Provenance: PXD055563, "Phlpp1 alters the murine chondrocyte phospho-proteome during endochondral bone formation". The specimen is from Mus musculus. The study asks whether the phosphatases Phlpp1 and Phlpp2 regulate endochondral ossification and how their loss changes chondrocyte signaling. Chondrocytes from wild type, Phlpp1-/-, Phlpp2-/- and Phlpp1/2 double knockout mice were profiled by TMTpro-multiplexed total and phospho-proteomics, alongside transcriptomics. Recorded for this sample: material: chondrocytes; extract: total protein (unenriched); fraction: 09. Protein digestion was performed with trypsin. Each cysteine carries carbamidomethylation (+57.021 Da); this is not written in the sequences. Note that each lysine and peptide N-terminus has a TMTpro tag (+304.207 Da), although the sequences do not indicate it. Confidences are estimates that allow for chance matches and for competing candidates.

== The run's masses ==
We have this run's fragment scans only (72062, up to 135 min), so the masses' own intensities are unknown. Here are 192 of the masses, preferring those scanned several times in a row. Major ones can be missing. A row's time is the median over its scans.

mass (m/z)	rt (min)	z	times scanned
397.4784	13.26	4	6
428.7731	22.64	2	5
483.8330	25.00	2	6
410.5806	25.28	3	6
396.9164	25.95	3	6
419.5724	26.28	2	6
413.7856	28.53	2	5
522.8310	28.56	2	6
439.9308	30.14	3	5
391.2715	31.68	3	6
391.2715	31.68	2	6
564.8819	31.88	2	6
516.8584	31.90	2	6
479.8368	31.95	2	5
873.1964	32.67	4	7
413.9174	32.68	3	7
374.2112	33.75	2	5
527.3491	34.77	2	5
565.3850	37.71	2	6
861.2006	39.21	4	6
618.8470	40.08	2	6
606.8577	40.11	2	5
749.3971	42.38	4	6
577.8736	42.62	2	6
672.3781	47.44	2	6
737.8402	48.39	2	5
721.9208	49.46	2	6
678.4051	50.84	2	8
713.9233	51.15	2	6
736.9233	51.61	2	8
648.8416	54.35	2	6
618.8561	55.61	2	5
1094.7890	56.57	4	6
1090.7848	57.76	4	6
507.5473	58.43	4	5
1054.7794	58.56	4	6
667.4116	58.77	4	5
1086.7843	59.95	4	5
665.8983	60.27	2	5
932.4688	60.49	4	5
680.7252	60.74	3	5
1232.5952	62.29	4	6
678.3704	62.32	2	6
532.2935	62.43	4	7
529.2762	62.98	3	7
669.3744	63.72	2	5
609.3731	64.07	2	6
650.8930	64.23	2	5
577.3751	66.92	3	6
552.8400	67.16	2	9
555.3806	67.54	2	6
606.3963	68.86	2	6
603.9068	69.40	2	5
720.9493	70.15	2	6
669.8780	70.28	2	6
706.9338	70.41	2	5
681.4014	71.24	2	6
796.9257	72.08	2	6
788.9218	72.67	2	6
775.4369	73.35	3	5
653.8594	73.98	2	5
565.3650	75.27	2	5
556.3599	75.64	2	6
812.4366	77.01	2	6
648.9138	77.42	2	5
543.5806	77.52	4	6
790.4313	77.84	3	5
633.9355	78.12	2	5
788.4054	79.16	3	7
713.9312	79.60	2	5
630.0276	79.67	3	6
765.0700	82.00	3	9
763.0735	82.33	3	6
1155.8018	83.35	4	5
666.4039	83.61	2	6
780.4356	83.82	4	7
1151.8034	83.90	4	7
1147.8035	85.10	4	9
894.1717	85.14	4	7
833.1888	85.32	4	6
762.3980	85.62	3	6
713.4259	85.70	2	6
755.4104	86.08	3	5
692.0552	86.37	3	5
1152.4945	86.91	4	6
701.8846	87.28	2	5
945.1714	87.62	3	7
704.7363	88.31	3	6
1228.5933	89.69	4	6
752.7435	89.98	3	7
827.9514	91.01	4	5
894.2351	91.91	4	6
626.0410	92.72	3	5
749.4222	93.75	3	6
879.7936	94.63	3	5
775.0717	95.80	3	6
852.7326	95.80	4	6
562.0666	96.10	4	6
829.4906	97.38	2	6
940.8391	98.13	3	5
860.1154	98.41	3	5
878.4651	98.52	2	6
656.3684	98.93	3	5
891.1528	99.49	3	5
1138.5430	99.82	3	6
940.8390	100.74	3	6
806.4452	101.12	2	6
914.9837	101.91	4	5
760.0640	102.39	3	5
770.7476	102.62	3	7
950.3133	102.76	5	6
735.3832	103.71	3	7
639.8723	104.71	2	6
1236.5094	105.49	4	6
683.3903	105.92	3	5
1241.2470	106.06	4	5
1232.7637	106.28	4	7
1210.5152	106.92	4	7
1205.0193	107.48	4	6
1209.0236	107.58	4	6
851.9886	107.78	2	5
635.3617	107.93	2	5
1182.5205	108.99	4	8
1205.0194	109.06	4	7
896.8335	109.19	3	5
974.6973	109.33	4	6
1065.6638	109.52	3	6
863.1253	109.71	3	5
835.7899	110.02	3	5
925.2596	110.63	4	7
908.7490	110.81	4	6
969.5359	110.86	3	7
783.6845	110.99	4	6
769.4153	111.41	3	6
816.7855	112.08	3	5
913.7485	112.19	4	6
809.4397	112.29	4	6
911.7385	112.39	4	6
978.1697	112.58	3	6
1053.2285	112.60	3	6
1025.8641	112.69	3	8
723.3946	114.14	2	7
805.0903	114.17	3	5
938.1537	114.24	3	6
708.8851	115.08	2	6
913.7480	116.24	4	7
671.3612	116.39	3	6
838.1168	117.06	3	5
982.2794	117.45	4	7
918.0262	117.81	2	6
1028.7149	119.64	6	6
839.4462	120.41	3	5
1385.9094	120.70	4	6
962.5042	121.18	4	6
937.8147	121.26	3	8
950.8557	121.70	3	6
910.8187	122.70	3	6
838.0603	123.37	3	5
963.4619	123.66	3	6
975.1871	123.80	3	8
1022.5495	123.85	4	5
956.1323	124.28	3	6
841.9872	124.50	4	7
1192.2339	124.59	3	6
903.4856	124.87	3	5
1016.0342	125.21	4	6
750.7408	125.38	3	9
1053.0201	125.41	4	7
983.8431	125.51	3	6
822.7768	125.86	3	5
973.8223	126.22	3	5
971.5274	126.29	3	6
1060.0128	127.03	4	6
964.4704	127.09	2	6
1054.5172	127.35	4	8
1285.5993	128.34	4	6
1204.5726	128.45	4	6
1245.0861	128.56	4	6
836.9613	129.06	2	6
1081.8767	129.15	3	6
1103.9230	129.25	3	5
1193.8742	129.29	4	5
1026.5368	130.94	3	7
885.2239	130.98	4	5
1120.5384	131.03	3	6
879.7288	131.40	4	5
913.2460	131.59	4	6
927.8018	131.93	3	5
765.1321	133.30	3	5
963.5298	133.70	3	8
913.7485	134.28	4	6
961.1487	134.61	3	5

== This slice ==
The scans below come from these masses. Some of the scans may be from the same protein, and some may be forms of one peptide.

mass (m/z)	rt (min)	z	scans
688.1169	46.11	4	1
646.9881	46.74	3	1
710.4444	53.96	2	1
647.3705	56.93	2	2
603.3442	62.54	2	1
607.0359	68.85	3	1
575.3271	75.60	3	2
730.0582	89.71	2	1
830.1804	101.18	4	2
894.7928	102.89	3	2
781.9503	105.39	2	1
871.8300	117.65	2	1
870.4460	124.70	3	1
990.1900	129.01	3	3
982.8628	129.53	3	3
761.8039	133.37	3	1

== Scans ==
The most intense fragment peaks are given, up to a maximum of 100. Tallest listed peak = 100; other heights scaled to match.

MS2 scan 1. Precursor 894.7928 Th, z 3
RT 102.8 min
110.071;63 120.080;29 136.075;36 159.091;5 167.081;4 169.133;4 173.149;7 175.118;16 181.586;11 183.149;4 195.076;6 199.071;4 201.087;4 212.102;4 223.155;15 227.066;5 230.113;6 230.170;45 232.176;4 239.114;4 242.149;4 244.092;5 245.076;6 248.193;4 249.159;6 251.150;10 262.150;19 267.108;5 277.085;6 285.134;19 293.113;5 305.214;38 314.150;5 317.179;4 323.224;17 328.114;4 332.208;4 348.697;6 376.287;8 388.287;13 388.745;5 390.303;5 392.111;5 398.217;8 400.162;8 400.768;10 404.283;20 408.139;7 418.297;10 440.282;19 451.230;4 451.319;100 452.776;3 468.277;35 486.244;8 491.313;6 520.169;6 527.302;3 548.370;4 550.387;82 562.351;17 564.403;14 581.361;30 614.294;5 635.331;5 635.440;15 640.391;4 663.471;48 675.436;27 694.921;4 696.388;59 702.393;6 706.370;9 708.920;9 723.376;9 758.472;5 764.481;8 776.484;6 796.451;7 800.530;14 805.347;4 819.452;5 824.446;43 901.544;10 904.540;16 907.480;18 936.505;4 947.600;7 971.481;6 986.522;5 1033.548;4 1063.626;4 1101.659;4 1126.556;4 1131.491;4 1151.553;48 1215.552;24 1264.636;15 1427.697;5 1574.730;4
Fragment assignments:
mz,ion
451.319,y1 +K
550.387,y2 +V
663.471,y3 +I
800.530,y4 +H
400.768,y4(2+)
947.600,y5 +F
468.277,b1 +Y
581.361,b2 +L
696.388,b3 +D
824.446,b4 +Q
971.481,b5 +M[+15.9949]
1215.552,b7 +ED
907.480,b5-CH4SO
1151.553,b7-CH4SO
1264.636,b8-CH4SO
1427.697,b9-CH4SO
440.282,a1
796.451,a4
223.155,internal HI-CO
227.066,internal ED-H2O
244.092,internal DQ
245.076,internal ED
251.150,internal HI
277.085,internal M[+15.9949]E
285.134,internal FH
293.113,internal YE
392.111,internal M[+15.9949]ED
398.217,internal FHI
400.162,internal DFH
408.139,internal YED
520.169,internal DQM[+15.9949]E
110.071,imm H
120.080,imm F
136.075,imm Y
305.214,tag ion
ID: YLDQM[+15.9949]EDLYEDFHIVK
Confidence: confident
Other candidates: none found
Source protein: ATPase GET3 (Get3, O54984)
Probable second peptide in the scan: VSALTQMESACVSIHEALK (3+, m/z 894.82): b2 491.313, b3 562.351, y2 564.403, y3 635.440, b4 675.436, y4 764.481, b5 776.484, y5 901.544, b6 904.540, y7 1101.659

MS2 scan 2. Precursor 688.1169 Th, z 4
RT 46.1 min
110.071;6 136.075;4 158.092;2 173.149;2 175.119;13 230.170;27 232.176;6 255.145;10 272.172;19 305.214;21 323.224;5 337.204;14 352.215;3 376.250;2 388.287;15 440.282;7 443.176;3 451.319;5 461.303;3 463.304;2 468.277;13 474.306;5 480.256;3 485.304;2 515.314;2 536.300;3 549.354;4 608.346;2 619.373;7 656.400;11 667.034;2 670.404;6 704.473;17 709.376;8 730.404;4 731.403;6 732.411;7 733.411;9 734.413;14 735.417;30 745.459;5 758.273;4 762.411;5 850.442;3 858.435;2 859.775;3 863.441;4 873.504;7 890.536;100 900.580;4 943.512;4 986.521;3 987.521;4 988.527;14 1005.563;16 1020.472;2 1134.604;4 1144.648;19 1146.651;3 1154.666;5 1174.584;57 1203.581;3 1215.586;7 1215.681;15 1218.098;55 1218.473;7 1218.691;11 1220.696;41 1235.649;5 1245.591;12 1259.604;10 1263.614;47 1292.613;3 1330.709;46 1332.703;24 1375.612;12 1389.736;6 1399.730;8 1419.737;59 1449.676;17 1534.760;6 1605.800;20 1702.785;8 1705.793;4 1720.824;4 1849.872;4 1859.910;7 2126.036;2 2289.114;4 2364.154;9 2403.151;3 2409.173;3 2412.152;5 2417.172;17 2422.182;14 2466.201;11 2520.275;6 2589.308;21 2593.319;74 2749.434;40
Fragment assignments:
mz,ion
175.119,y1 +R
272.172,y2 +P
704.473,y3 +K
890.536,y5 +GE
1005.563,y6 +D
1134.604,y7 +E
1235.649,y8 +T
1332.703,y9 +P
1419.737,y10 +S
1534.760,y11 +D
1605.800,y12 +A
1720.824,y13 +D
1849.872,y14 +E
468.277,b1 +Y
900.580,b2 +K
515.314,b3(2+) +E
1144.648,b4 +D
1215.681,b5 +A
608.346,b5(2+)
1330.709,b6 +D
709.376,b7(2+) +S
1859.910,b11
158.092,y1-NH3
255.145,y2-NH3
873.504,y5-NH3
988.527,y6-NH3
1399.730,b7-H2O
440.282,a1
2749.434,precursor
443.176,internal PTED
619.373,internal GEK
136.075,imm Y
305.214,tag ion
ID: YKEDADSPTEDGEKPR
Confidence: confident
Other candidates: none found
Source protein: E3 ubiquitin-protein ligase MGRN1 (Mgrn1, Q9D074)

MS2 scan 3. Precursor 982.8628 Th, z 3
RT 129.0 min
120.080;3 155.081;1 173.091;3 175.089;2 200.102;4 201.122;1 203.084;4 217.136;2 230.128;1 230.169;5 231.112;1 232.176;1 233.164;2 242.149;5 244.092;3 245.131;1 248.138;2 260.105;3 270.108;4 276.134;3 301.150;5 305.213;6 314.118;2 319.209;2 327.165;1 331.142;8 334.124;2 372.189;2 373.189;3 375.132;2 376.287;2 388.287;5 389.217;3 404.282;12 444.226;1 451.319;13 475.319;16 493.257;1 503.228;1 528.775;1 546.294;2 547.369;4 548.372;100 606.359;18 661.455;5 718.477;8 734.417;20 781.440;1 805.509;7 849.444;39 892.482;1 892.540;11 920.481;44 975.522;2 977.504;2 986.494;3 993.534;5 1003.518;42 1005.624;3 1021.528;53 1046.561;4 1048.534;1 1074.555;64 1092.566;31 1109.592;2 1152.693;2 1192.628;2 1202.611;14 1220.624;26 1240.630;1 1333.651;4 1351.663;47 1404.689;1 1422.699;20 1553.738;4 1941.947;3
Fragment assignments:
mz,ion
451.319,y1 +K
548.372,y2 +P
661.455,y3 +L
718.477,y4 +G
805.509,y5 +S
892.540,y6 +S
1005.624,y7 +I
1152.693,y8 +F
404.282,b1 +V
475.319,b2 +A
606.359,b3 +M
734.417,b4 +Q
849.444,b5 +D
920.481,b6 +A
1021.528,b7 +T
1092.566,b8 +A
1220.624,b9 +Q
1351.663,b10 +M
1422.699,b11 +A
1553.738,b12 +M
1941.947,b15 +LQF
1003.518,b7-H2O
1074.555,b8-H2O
1202.611,b9-H2O
1333.651,b10-H2O
1404.689,b11-H2O
376.287,a1
892.482,a6
993.534,a7
1192.628,a9
155.081,internal AT-H2O
173.091,internal AT
175.089,internal AM-CO
200.102,internal AQ
201.122,internal IS
203.084,internal AM
217.136,internal ML-CO
242.149,internal LQ
244.092,internal QD
245.131,internal ML
248.138,internal QF-CO
260.105,internal MQ
276.134,internal QF
301.150,internal TAQ
331.142,internal AMQ
334.124,internal MAM
372.189,internal ATAQ
373.189,internal MLQ
375.132,internal MQD
389.217,internal LQF
444.226,internal AMLQ
120.080,imm F
305.213,tag ion
ID: VAMQDATAQMAMLQFISSGLPK
Confidence: confident
Other candidates: none found
Source protein: Aconitate hydratase, mitochondrial (Aco2, Q99KI0)

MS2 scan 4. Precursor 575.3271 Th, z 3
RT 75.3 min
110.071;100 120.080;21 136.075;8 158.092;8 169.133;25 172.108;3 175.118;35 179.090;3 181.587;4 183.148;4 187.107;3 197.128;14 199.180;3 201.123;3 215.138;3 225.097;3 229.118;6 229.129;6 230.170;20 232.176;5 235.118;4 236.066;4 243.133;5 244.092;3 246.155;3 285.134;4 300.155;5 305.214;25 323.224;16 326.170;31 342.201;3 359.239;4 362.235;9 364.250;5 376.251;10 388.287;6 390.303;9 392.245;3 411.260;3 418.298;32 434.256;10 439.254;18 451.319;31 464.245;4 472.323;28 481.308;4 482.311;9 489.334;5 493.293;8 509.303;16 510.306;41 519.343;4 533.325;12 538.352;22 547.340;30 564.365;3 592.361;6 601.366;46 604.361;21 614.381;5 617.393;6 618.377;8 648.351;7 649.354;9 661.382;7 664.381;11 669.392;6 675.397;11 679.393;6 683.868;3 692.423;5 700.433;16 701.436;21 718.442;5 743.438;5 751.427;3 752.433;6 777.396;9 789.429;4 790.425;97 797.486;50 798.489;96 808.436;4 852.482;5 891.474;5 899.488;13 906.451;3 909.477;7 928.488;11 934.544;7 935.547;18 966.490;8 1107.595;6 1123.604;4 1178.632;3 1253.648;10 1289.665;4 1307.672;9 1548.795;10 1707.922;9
Fragment assignments:
mz,ion
175.118,y1 +R
246.155,y2 +A
359.239,y3 +L
472.323,y4 +L
601.366,y5 +E
700.433,y6 +V
797.486,y7 +P
934.544,y8 +H
418.298,b1 +L
547.340,b2 +E
618.377,b3 +A
675.397,b4 +G
790.425,b5 +D
464.245,b6(2+) +H
1123.604,b8 +PV
158.092,y1-NH3
229.129,y2-NH3
909.477,b6-H2O
390.303,a1
519.343,a2
244.092,internal AGD
326.170,internal PVE
342.201,internal VEL
439.254,internal PVEL
110.071,imm H
305.214,tag ion
ID: LEAGDHPVELLAR
Confidence: confident
Other candidates: none found
Source protein: SPARC (Sparc, P07214)

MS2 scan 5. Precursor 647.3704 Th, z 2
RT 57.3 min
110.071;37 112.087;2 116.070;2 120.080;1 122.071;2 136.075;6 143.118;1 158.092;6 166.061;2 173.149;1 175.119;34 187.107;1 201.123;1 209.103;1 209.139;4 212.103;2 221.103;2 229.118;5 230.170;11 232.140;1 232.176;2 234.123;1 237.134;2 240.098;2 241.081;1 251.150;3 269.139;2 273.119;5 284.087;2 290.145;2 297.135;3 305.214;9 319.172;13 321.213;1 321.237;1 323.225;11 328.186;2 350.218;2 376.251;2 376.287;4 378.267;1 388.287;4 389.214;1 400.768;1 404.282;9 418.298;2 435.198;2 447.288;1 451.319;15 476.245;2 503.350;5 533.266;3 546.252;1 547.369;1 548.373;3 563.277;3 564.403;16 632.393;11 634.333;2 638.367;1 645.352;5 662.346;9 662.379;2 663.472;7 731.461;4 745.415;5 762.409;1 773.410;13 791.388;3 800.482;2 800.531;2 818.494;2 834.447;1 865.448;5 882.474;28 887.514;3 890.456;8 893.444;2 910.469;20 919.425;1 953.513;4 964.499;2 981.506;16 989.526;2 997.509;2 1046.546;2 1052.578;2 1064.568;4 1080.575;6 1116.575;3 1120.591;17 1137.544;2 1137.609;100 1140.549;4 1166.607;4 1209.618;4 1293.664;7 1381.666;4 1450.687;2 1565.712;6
Fragment assignments:
mz,ion
175.119,y1 +R
290.145,y2 +D
389.214,y3 +V
476.245,y4 +S
563.277,y5 +S
662.346,y6 +V
791.388,y7 +E
890.456,y8 +V
404.282,b1 +V
503.350,b2 +V
632.393,b3 +E
731.461,b4 +V
818.494,b5 +S
158.092,y1-NH3
273.119,y2-NH3
546.252,y5-NH3
800.482,b5-H2O
887.514,b6-H2O
376.287,a1
638.367,precursor-H2O(2+)
112.087,imm R-NH3
305.214,tag ion
ID: VVEVSSVDR
Confidence: confident
Other candidates: none found
Source protein: Guanine nucleotide-binding protein-like 3-like protein (Gnl3l, Q6PGG6)
Probable second peptide in the scan: AAWEVDSGR (2+, m/z 647.84): y2 232.140, y3 319.172, b2 447.288, y5 533.266, b4 762.409, y8 919.425

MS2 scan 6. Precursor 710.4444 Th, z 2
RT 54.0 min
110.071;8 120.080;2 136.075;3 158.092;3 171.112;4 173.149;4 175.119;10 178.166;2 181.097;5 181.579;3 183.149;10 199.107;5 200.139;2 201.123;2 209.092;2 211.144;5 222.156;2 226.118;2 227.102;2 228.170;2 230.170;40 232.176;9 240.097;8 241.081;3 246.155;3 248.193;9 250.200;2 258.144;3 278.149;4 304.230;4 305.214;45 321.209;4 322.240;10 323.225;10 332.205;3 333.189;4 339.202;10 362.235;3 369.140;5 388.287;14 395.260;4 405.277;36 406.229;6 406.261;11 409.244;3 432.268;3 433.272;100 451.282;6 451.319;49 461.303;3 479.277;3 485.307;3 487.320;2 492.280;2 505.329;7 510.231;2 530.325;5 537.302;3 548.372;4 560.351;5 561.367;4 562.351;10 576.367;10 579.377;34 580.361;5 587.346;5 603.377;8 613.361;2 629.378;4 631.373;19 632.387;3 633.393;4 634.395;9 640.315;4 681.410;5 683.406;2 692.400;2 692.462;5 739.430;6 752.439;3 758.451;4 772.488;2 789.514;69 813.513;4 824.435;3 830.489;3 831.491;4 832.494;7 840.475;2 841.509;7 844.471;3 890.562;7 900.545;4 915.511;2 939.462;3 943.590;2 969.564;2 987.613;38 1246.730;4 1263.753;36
Fragment assignments:
mz,ion
451.319,y1 +K
579.377,y2 +Q
692.462,y3 +I
789.514,y4 +P
395.260,y4(2+)
890.562,y5 +T
987.613,y6 +P
433.272,b1 +Q
530.325,b2 +P
631.373,b3 +T
841.509,b5 +PI
969.564,b6 +Q
561.367,y2-H2O
562.351,y2-NH3
772.488,y4-NH3
485.307,y6-H2O(2+)
613.361,b3-H2O
405.277,a1
603.377,a3
813.513,a5
171.112,internal PT-CO
181.097,internal PT-H2O
183.149,internal PI-CO
199.107,internal PT
211.144,internal PI
339.202,internal PIQ
409.244,internal PTPI
537.302,internal PTPIQ
305.214,tag ion
ID: QPTPIQK
Confidence: confident
Other candidates: none found
Source protein: Probable ATP-dependent RNA helicase DDX27 (Ddx27, Q921N6)
Probable second peptide in the scan: TVAYTEK (2+, m/z 710.42): b2 505.329, b3 576.367, y2 580.361, y3 681.410, b4 739.430, b5 840.475, y4 844.471, y5 915.511

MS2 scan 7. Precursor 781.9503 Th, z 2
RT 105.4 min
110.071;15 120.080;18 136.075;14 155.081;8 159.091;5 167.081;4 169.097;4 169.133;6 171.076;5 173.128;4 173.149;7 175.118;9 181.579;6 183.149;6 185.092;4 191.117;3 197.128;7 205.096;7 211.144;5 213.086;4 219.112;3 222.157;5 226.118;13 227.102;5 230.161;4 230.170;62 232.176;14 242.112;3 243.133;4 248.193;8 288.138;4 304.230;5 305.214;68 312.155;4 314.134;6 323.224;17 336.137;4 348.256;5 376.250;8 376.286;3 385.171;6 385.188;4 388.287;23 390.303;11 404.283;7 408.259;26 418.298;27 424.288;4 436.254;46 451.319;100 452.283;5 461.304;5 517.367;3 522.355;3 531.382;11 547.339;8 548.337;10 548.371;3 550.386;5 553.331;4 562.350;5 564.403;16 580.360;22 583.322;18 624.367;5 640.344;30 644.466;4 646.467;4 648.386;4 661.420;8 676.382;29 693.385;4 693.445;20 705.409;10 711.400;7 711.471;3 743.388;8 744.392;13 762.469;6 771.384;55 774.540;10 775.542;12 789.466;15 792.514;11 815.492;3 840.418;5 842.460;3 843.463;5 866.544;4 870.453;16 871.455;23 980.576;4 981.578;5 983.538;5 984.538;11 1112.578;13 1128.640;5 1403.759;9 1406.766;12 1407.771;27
Fragment assignments:
mz,ion
451.319,y1 +K
580.360,y2 +E
693.445,y3 +L
792.514,y4 +V
980.576,y6 +GM
436.254,b1 +M
583.322,b2 +F
640.344,b3 +G
771.384,b4 +M
870.453,b5 +V
983.538,b6 +L
1112.578,b7 +E
562.350,y2-H2O
408.259,a1
743.388,a4
842.460,a5
288.138,internal GMV
336.137,internal FGM
120.080,imm F
305.214,tag ion
ID: MFGMVLEK
Confidence: confident
Other candidates: none found
Source protein: Exportin-2 (Cse1l, Q9ERK4)

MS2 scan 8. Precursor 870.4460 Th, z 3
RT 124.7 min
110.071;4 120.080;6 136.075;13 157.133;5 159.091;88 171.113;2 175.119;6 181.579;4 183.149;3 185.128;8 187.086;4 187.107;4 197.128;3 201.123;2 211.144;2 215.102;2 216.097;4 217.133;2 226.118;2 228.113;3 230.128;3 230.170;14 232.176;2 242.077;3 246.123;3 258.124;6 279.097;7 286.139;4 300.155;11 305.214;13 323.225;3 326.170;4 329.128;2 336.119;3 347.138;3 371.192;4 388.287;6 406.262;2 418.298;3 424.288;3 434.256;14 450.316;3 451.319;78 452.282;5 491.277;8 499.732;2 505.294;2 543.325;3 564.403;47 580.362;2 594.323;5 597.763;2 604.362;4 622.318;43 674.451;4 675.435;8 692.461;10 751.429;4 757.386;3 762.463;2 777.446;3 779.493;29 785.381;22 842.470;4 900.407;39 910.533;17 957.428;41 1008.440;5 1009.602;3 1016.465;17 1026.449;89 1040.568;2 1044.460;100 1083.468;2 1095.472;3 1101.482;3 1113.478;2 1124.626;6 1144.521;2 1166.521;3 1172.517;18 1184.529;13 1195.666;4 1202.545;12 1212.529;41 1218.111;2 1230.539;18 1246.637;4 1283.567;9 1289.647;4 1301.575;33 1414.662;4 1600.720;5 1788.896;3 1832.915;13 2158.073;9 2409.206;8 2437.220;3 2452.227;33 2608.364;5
Fragment assignments:
mz,ion
451.319,y1 +K
564.403,y2 +L
692.461,y3 +Q
779.493,y4 +S
910.533,y5 +M
1009.602,y6 +V
1124.626,y7 +D
1195.666,y8 +A
434.256,b1 +E
491.277,b2 +G
622.318,b3 +M
785.381,b4 +Y
900.407,b5 +D
957.428,b6 +G
1044.460,b7 +S
1230.539,b8 +W
1301.575,b9 +A
1414.662,b10 +L
1600.720,b12 +AD
674.451,y3-H2O
675.435,y3-NH3
762.463,y4-NH3
2158.073,y17-H2O
1026.449,b7-H2O
1212.529,b8-H2O
1283.567,b9-H2O
406.262,a1
594.323,a3
757.386,a4
1016.465,a7
1202.545,a8
157.133,internal AL-CO
185.128,internal AL
187.107,internal DV-CO
215.102,internal DV
216.097,internal SQ
230.128,internal WA-CO
258.124,internal WA
279.097,internal YD
286.139,internal ADV
300.155,internal LAD
329.128,internal MSQ-H2O
336.119,internal YDG
347.138,internal MSQ
371.192,internal ALAD
136.075,imm Y
159.091,imm W
305.214,tag ion
ID: EGMYDGSWALADVMSQLK
Confidence: confident
Other candidates: none found
Source protein: Probable ATP-dependent RNA helicase DDX27 (Ddx27, Q921N6)

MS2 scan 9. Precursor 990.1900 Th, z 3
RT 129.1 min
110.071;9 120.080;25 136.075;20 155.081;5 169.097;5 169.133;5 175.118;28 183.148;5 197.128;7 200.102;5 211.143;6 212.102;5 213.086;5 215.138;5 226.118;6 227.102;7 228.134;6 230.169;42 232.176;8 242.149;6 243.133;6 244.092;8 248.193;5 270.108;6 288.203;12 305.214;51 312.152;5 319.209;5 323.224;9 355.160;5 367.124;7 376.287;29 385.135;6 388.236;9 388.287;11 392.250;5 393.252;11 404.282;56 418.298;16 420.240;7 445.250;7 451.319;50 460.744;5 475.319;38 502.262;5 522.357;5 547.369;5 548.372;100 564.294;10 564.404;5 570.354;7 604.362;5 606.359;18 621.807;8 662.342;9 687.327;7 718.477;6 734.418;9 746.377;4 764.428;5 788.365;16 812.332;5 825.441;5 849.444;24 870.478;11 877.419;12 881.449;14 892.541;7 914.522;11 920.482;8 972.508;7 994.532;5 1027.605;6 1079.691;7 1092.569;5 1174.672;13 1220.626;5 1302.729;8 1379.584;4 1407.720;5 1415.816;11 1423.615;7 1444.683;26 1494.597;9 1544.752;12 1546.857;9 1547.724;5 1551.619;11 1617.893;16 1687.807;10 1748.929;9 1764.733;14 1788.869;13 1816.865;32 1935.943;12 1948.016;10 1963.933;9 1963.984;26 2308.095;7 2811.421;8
Fragment assignments: none made
ID: no peptide assigned

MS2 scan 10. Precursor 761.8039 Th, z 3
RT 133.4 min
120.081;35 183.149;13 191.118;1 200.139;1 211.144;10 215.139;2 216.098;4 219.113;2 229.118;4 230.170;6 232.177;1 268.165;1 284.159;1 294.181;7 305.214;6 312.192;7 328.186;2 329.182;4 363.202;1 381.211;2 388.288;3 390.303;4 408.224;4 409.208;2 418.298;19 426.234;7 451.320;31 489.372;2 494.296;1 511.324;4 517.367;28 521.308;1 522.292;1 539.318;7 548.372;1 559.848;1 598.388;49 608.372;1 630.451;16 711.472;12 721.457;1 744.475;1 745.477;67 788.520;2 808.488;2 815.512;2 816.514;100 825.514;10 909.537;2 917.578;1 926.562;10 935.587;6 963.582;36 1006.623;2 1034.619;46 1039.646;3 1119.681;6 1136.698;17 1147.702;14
Fragment assignments:
mz,ion
451.320,y1 +K
598.388,y2 +F
711.472,y3 +L
825.514,y4 +N
926.562,y5 +T
1039.646,y6 +L
1136.698,y7 +P
418.298,b1 +L
517.367,b2 +V
630.451,b3 +L
745.477,b4 +D
816.514,b5 +A
963.582,b6 +F
1034.619,b7 +A
1147.702,b8 +L
808.488,y4-NH3
909.537,y5-NH3
511.324,y6-H2O(2+)
1119.681,y7-NH3
559.848,y7-H2O(2+)
390.303,a1
489.372,a2
788.520,a5
935.587,a6
1006.623,a7
183.149,internal LP-CO
191.118,internal AF-CO
211.144,internal LP
215.139,internal LT
216.098,internal TN
219.113,internal AF
229.118,internal LD
294.181,internal PLT-H2O
312.192,internal PLT
328.186,internal VLD
329.182,internal LTN
426.234,internal PLTN
539.318,internal PLTNL
120.081,imm F
305.214,tag ion
ID: LVLDAFALPLTNLFK
Confidence: confident
Other candidates: none found
Source protein: Exportin-2 (Cse1l, Q9ERK4)

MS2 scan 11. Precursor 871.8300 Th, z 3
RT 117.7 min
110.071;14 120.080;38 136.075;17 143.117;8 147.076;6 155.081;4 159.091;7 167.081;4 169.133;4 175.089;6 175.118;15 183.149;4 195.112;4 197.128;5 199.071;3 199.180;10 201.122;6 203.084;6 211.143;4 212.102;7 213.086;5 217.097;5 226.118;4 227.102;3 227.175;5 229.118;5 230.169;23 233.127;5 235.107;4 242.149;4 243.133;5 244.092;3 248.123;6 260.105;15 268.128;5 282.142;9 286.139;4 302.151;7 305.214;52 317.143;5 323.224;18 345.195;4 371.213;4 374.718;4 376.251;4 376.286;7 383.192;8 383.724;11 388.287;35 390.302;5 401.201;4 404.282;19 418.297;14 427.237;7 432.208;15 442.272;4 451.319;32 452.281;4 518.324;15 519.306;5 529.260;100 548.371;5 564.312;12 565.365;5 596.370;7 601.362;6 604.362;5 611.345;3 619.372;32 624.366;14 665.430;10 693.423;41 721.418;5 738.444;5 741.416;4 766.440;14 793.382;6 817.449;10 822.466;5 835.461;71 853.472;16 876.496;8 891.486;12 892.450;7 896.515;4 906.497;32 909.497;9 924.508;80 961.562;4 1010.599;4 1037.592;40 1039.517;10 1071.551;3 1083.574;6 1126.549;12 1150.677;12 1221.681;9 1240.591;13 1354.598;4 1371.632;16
Fragment assignments:
mz,ion
147.076,y1 +Q
248.123,y2 +T
432.208,y4 +PS
529.260,y5 +P
961.562,y6 +K
1221.681,y8 +PY
611.345,y8(2+)
404.282,b1 +V
518.324,b2 +N
619.372,b3 +T
766.440,b4 +F
853.472,b5 +S
924.508,b6 +A
1037.592,b7 +L
1150.677,b8 +L
317.143,y3-H2O
601.362,b3-H2O
835.461,b5-H2O
906.497,b6-H2O
376.286,a1
738.444,a4
896.515,a6
195.112,internal PP
199.180,internal LL-CO
217.097,internal FS-H2O
227.102,internal EP
227.175,internal LL
235.107,internal FS
243.133,internal LE
268.128,internal PST-H2O
282.142,internal PPS
286.139,internal PST
383.192,internal PPST
596.370,internal YK
693.423,internal PYK
822.466,internal EPYK
120.080,imm F
136.075,imm Y
305.214,tag ion
ID: VNTFSALLLEPYKPPSTQ
Confidence: confident
Other candidates: none found
Source protein: ATPase GET3 (Get3, O54984)

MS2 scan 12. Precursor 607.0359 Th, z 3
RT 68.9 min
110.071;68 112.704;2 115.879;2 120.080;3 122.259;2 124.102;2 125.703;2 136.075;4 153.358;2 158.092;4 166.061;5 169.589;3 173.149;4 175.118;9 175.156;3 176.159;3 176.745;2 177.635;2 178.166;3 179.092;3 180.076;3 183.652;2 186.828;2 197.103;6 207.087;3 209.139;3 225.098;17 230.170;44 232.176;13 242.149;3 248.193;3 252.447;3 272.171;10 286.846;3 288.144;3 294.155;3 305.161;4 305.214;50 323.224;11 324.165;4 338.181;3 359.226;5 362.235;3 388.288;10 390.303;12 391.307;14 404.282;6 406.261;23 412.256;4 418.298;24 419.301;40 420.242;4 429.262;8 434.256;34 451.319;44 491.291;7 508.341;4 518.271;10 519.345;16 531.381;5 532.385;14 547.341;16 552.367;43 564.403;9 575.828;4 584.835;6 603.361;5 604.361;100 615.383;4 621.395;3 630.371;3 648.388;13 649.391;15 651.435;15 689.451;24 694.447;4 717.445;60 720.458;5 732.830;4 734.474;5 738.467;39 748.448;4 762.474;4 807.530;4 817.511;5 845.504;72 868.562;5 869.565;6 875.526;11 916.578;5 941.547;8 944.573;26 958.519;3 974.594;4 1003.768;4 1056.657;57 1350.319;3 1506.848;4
Fragment assignments:
mz,ion
451.319,y1 +K
552.367,y2 +T
651.435,y3 +V
738.467,y4 +S
875.526,y5 +H
974.594,y6 +V
434.256,b1 +E
547.341,b2 +L
604.361,b3 +G
717.445,b4 +I
845.504,b5 +Q
944.573,b6 +V
584.835,b8(2+) +HS
720.458,y4-H2O
429.262,y5-H2O(2+)
575.828,b8-H2O(2+)
406.261,a1
519.345,a2
689.451,a4
817.511,a5
916.578,a6
197.103,internal HS-CO
207.087,internal HS-H2O
225.098,internal HS
242.149,internal IQ
324.165,internal VHS
412.256,internal LGIQ
110.071,imm H
305.214,tag ion
ID: ELGIQVHSVTK
Confidence: confident
Other candidates: none found
Source protein: Probable ATP-dependent RNA helicase DDX27 (Ddx27, Q921N6)

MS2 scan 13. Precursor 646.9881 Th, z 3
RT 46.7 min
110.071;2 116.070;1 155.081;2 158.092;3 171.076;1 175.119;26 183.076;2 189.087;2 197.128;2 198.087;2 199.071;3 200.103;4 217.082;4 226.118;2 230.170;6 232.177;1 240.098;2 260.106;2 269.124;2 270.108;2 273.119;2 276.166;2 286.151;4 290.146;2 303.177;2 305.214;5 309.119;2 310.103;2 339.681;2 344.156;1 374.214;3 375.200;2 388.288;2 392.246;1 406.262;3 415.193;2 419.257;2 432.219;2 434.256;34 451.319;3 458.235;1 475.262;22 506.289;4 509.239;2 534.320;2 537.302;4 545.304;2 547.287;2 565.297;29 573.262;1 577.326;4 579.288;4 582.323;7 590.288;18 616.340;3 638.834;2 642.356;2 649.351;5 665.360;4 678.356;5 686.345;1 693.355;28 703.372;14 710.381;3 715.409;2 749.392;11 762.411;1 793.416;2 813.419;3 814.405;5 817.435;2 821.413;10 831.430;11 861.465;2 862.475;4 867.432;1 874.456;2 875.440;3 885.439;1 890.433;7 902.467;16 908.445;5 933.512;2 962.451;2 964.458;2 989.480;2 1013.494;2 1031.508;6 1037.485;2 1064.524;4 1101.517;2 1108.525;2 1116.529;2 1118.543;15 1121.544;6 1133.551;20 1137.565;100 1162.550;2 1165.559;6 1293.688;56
Fragment assignments:
mz,ion
175.119,y1 +R
303.177,y2 +Q
374.214,y3 +A
475.262,y4 +T
590.288,y5 +D
703.372,y6 +I
831.430,y7 +Q
902.467,y8 +A
1031.508,y9 +E
1118.543,y10 +S
434.256,b1 +E
565.297,b2 +M
693.355,b3 +Q
821.413,b4 +Q
908.445,b5 +S
1037.485,b6 +E
1108.525,b7 +A
158.092,y1-NH3
286.151,y2-NH3
458.235,y4-NH3
573.262,y5-NH3
686.345,y6-NH3
813.419,y7-H2O
814.405,y7-NH3
885.439,y8-NH3
1013.494,y9-H2O
1101.517,y10-NH3
547.287,b2-H2O
890.433,b5-H2O
406.262,a1
537.302,a2
665.360,a3
793.416,a4
189.087,internal SE-CO
199.071,internal SE-H2O
200.103,internal AQ
217.082,internal SE
260.106,internal MQ
344.156,internal QQS
305.214,tag ion
ID: EMQQSEAQIDTAQR
Confidence: confident
Other candidates: none found
Source protein: Probable ATP-dependent RNA helicase DDX27 (Ddx27, Q921N6)
Probable second peptide in the scan: NCVAIAADR (2+, m/z 647.35): y2 290.146, y4 432.219, y5 545.304, b2 579.288, y6 616.340, b3 678.356, y7 715.409, b4 749.392, b5 862.475, y8 875.440, b6 933.512

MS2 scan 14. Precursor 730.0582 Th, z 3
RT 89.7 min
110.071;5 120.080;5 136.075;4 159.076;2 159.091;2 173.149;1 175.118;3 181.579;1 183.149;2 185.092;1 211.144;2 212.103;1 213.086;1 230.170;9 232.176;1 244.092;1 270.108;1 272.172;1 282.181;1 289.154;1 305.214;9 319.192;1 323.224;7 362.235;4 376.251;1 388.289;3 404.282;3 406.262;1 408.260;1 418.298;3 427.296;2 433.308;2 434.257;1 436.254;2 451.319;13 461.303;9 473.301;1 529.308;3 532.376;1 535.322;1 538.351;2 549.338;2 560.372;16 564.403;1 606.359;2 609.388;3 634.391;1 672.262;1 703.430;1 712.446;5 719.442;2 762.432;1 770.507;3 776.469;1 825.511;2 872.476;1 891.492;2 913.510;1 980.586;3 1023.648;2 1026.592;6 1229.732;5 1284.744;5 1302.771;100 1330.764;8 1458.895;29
Fragment assignments:
mz,ion
451.319,y1 +K
538.351,y2 +S
609.388,y3 +A
436.254,b1 +M
549.338,b2 +L
606.359,b3 +G
719.442,b4 +L
776.469,b5 +G
891.492,b6 +D
433.308,y1-H2O
408.260,a1
305.214,tag ion
ID: MLGLGDM[+15.9949]NADQLASK
Confidence: fairly confident
Other candidates: none found
Source protein: ATPase GET3 (Get3, O54984)

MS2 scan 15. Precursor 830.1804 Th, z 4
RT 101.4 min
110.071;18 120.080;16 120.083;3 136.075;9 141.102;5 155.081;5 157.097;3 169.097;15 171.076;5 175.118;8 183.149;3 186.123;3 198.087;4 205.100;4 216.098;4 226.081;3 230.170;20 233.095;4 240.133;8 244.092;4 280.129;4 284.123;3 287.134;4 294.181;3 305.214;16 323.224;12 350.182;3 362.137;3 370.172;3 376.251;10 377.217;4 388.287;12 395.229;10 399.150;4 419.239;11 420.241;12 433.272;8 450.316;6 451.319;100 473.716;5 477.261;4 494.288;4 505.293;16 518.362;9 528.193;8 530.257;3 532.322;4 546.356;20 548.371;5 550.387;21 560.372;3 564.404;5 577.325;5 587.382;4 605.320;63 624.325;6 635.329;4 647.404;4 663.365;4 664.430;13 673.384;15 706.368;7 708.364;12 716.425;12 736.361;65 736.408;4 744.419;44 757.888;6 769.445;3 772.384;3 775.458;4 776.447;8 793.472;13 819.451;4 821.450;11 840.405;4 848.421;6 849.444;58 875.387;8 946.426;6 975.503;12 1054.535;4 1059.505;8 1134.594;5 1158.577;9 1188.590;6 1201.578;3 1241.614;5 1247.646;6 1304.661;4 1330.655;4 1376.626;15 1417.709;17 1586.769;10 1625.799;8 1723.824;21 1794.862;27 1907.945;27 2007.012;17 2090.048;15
Fragment assignments:
mz,ion
451.319,y1 +K
550.387,y2 +V
664.430,y3 +N
793.472,y4 +E
420.241,b1 +D
477.261,b2 +G
605.320,b3 +Q
736.361,b4 +M
849.444,b5 +L
1376.626,b10
1586.769,b12 +PL
1723.824,b13 +H
1794.862,b14 +A
1907.945,b15 +L
2007.012,b16 +V
1054.535,b17(2+) +T
647.404,y3-NH3
775.458,y4-H2O
776.447,y4-NH3
2090.048,b17-H2O
1188.590,b20-H2O(2+)
577.325,a3
708.364,a4
821.450,a5
155.081,internal PG
198.087,internal NT-H2O
205.100,internal TM-CO
216.098,internal NT
226.081,internal EN-H2O
233.095,internal TM
244.092,internal EN
284.123,internal PGE
287.134,internal TAN
362.137,internal TME
399.150,internal PGED
419.239,internal PLHA
528.193,internal PGEDE
532.322,internal PLHAL
110.071,imm H
305.214,tag ion
ID: DGQMLPGEDEPLHALVTANTMENVK
Confidence: confident
Other candidates: none found
Source protein: Splicing factor 1 (Sf1, Q64213)

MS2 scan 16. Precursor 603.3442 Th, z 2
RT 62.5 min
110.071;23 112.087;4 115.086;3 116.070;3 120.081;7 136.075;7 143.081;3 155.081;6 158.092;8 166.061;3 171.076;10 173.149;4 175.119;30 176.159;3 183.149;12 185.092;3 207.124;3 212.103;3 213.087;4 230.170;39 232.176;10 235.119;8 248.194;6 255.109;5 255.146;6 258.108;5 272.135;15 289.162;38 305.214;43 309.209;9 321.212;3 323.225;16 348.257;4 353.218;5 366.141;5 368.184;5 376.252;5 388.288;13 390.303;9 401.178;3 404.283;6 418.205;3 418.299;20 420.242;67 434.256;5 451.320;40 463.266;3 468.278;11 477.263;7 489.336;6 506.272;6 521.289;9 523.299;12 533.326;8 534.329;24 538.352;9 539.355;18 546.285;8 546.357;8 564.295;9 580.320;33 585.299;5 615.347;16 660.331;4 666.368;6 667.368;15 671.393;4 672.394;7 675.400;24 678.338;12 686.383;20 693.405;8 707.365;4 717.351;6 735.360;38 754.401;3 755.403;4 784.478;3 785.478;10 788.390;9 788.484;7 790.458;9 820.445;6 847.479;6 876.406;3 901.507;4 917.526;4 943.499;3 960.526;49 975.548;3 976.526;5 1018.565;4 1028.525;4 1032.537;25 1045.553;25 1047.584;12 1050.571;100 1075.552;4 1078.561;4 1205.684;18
Fragment assignments:
mz,ion
175.119,y1 +R
289.162,y2 +N
418.205,y3 +E
717.351,y6 +DAI
788.390,y7 +A
418.299,b1 +I
489.336,b2 +A
675.400,b4 +DA
788.484,b5 +I
917.526,b6 +E
158.092,y1-NH3
272.135,y2-NH3
401.178,y3-NH3
585.299,y5-NH3
390.303,a1
1205.684,precursor
112.087,imm R-NH3
305.214,tag ion
ID: IADAIENR
Confidence: confident
Other candidates: none found
Source protein: Guanine nucleotide-binding protein-like 3-like protein (Gnl3l, Q6PGG6)

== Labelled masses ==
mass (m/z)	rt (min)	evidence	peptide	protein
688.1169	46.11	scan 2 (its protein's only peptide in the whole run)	YKEDADSPTEDGEKPR	Mgrn1 (rests on one peptide)
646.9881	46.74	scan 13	EMQQSEAQIDTAQR	Ddx27
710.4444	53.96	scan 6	QPTPIQK	Ddx27
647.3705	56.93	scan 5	VVEVSSVDR	Gnl3l
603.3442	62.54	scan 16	IADAIENR	Gnl3l
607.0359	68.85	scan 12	ELGIQVHSVTK	Ddx27
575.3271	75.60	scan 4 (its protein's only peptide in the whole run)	LEAGDHPVELLAR	Sparc (rests on one peptide)
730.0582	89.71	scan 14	MLGLGDM[+15.9949]NADQLASK	Get3
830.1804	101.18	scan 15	DGQMLPGEDEPLHALVTANTMENVK	Sf1
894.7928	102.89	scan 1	YLDQM[+15.9949]EDLYEDFHIVK	Get3
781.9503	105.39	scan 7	MFGMVLEK	Cse1l
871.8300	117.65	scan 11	VNTFSALLLEPYKPPSTQ	Get3
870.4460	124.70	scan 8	EGMYDGSWALADVMSQLK	Ddx27
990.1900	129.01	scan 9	unknown	-
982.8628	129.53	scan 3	VAMQDATAQMAMLQFISSGLPK	Aco2
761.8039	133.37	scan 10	LVLDAFALPLTNLFK	Cse1l

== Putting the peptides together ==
- Scans 1, 11 and 14: 3 peptides of ATPase GET3 (Get3, O54984). These scans cover residues 207-221, 302-317 and 331-348 of its 348 residues.
- Scans 5 and 16: 2 peptides of Guanine nucleotide-binding protein-like 3-like protein (Gnl3l, Q6PGG6). These scans cover residues 464-471 and 509-517 of its 577 residues.
- Scans 6, 8, 12 and 13: 4 peptides of Probable ATP-dependent RNA helicase DDX27 (Ddx27, Q921N6). These scans cover residues 61-78, 206-212, 266-276 and 588-601 of its 760 residues.
- Scans 7 and 10: 2 peptides of Exportin-2 (Cse1l, Q9ERK4). These scans cover residues 175-189 and 817-824 of its 971 residues.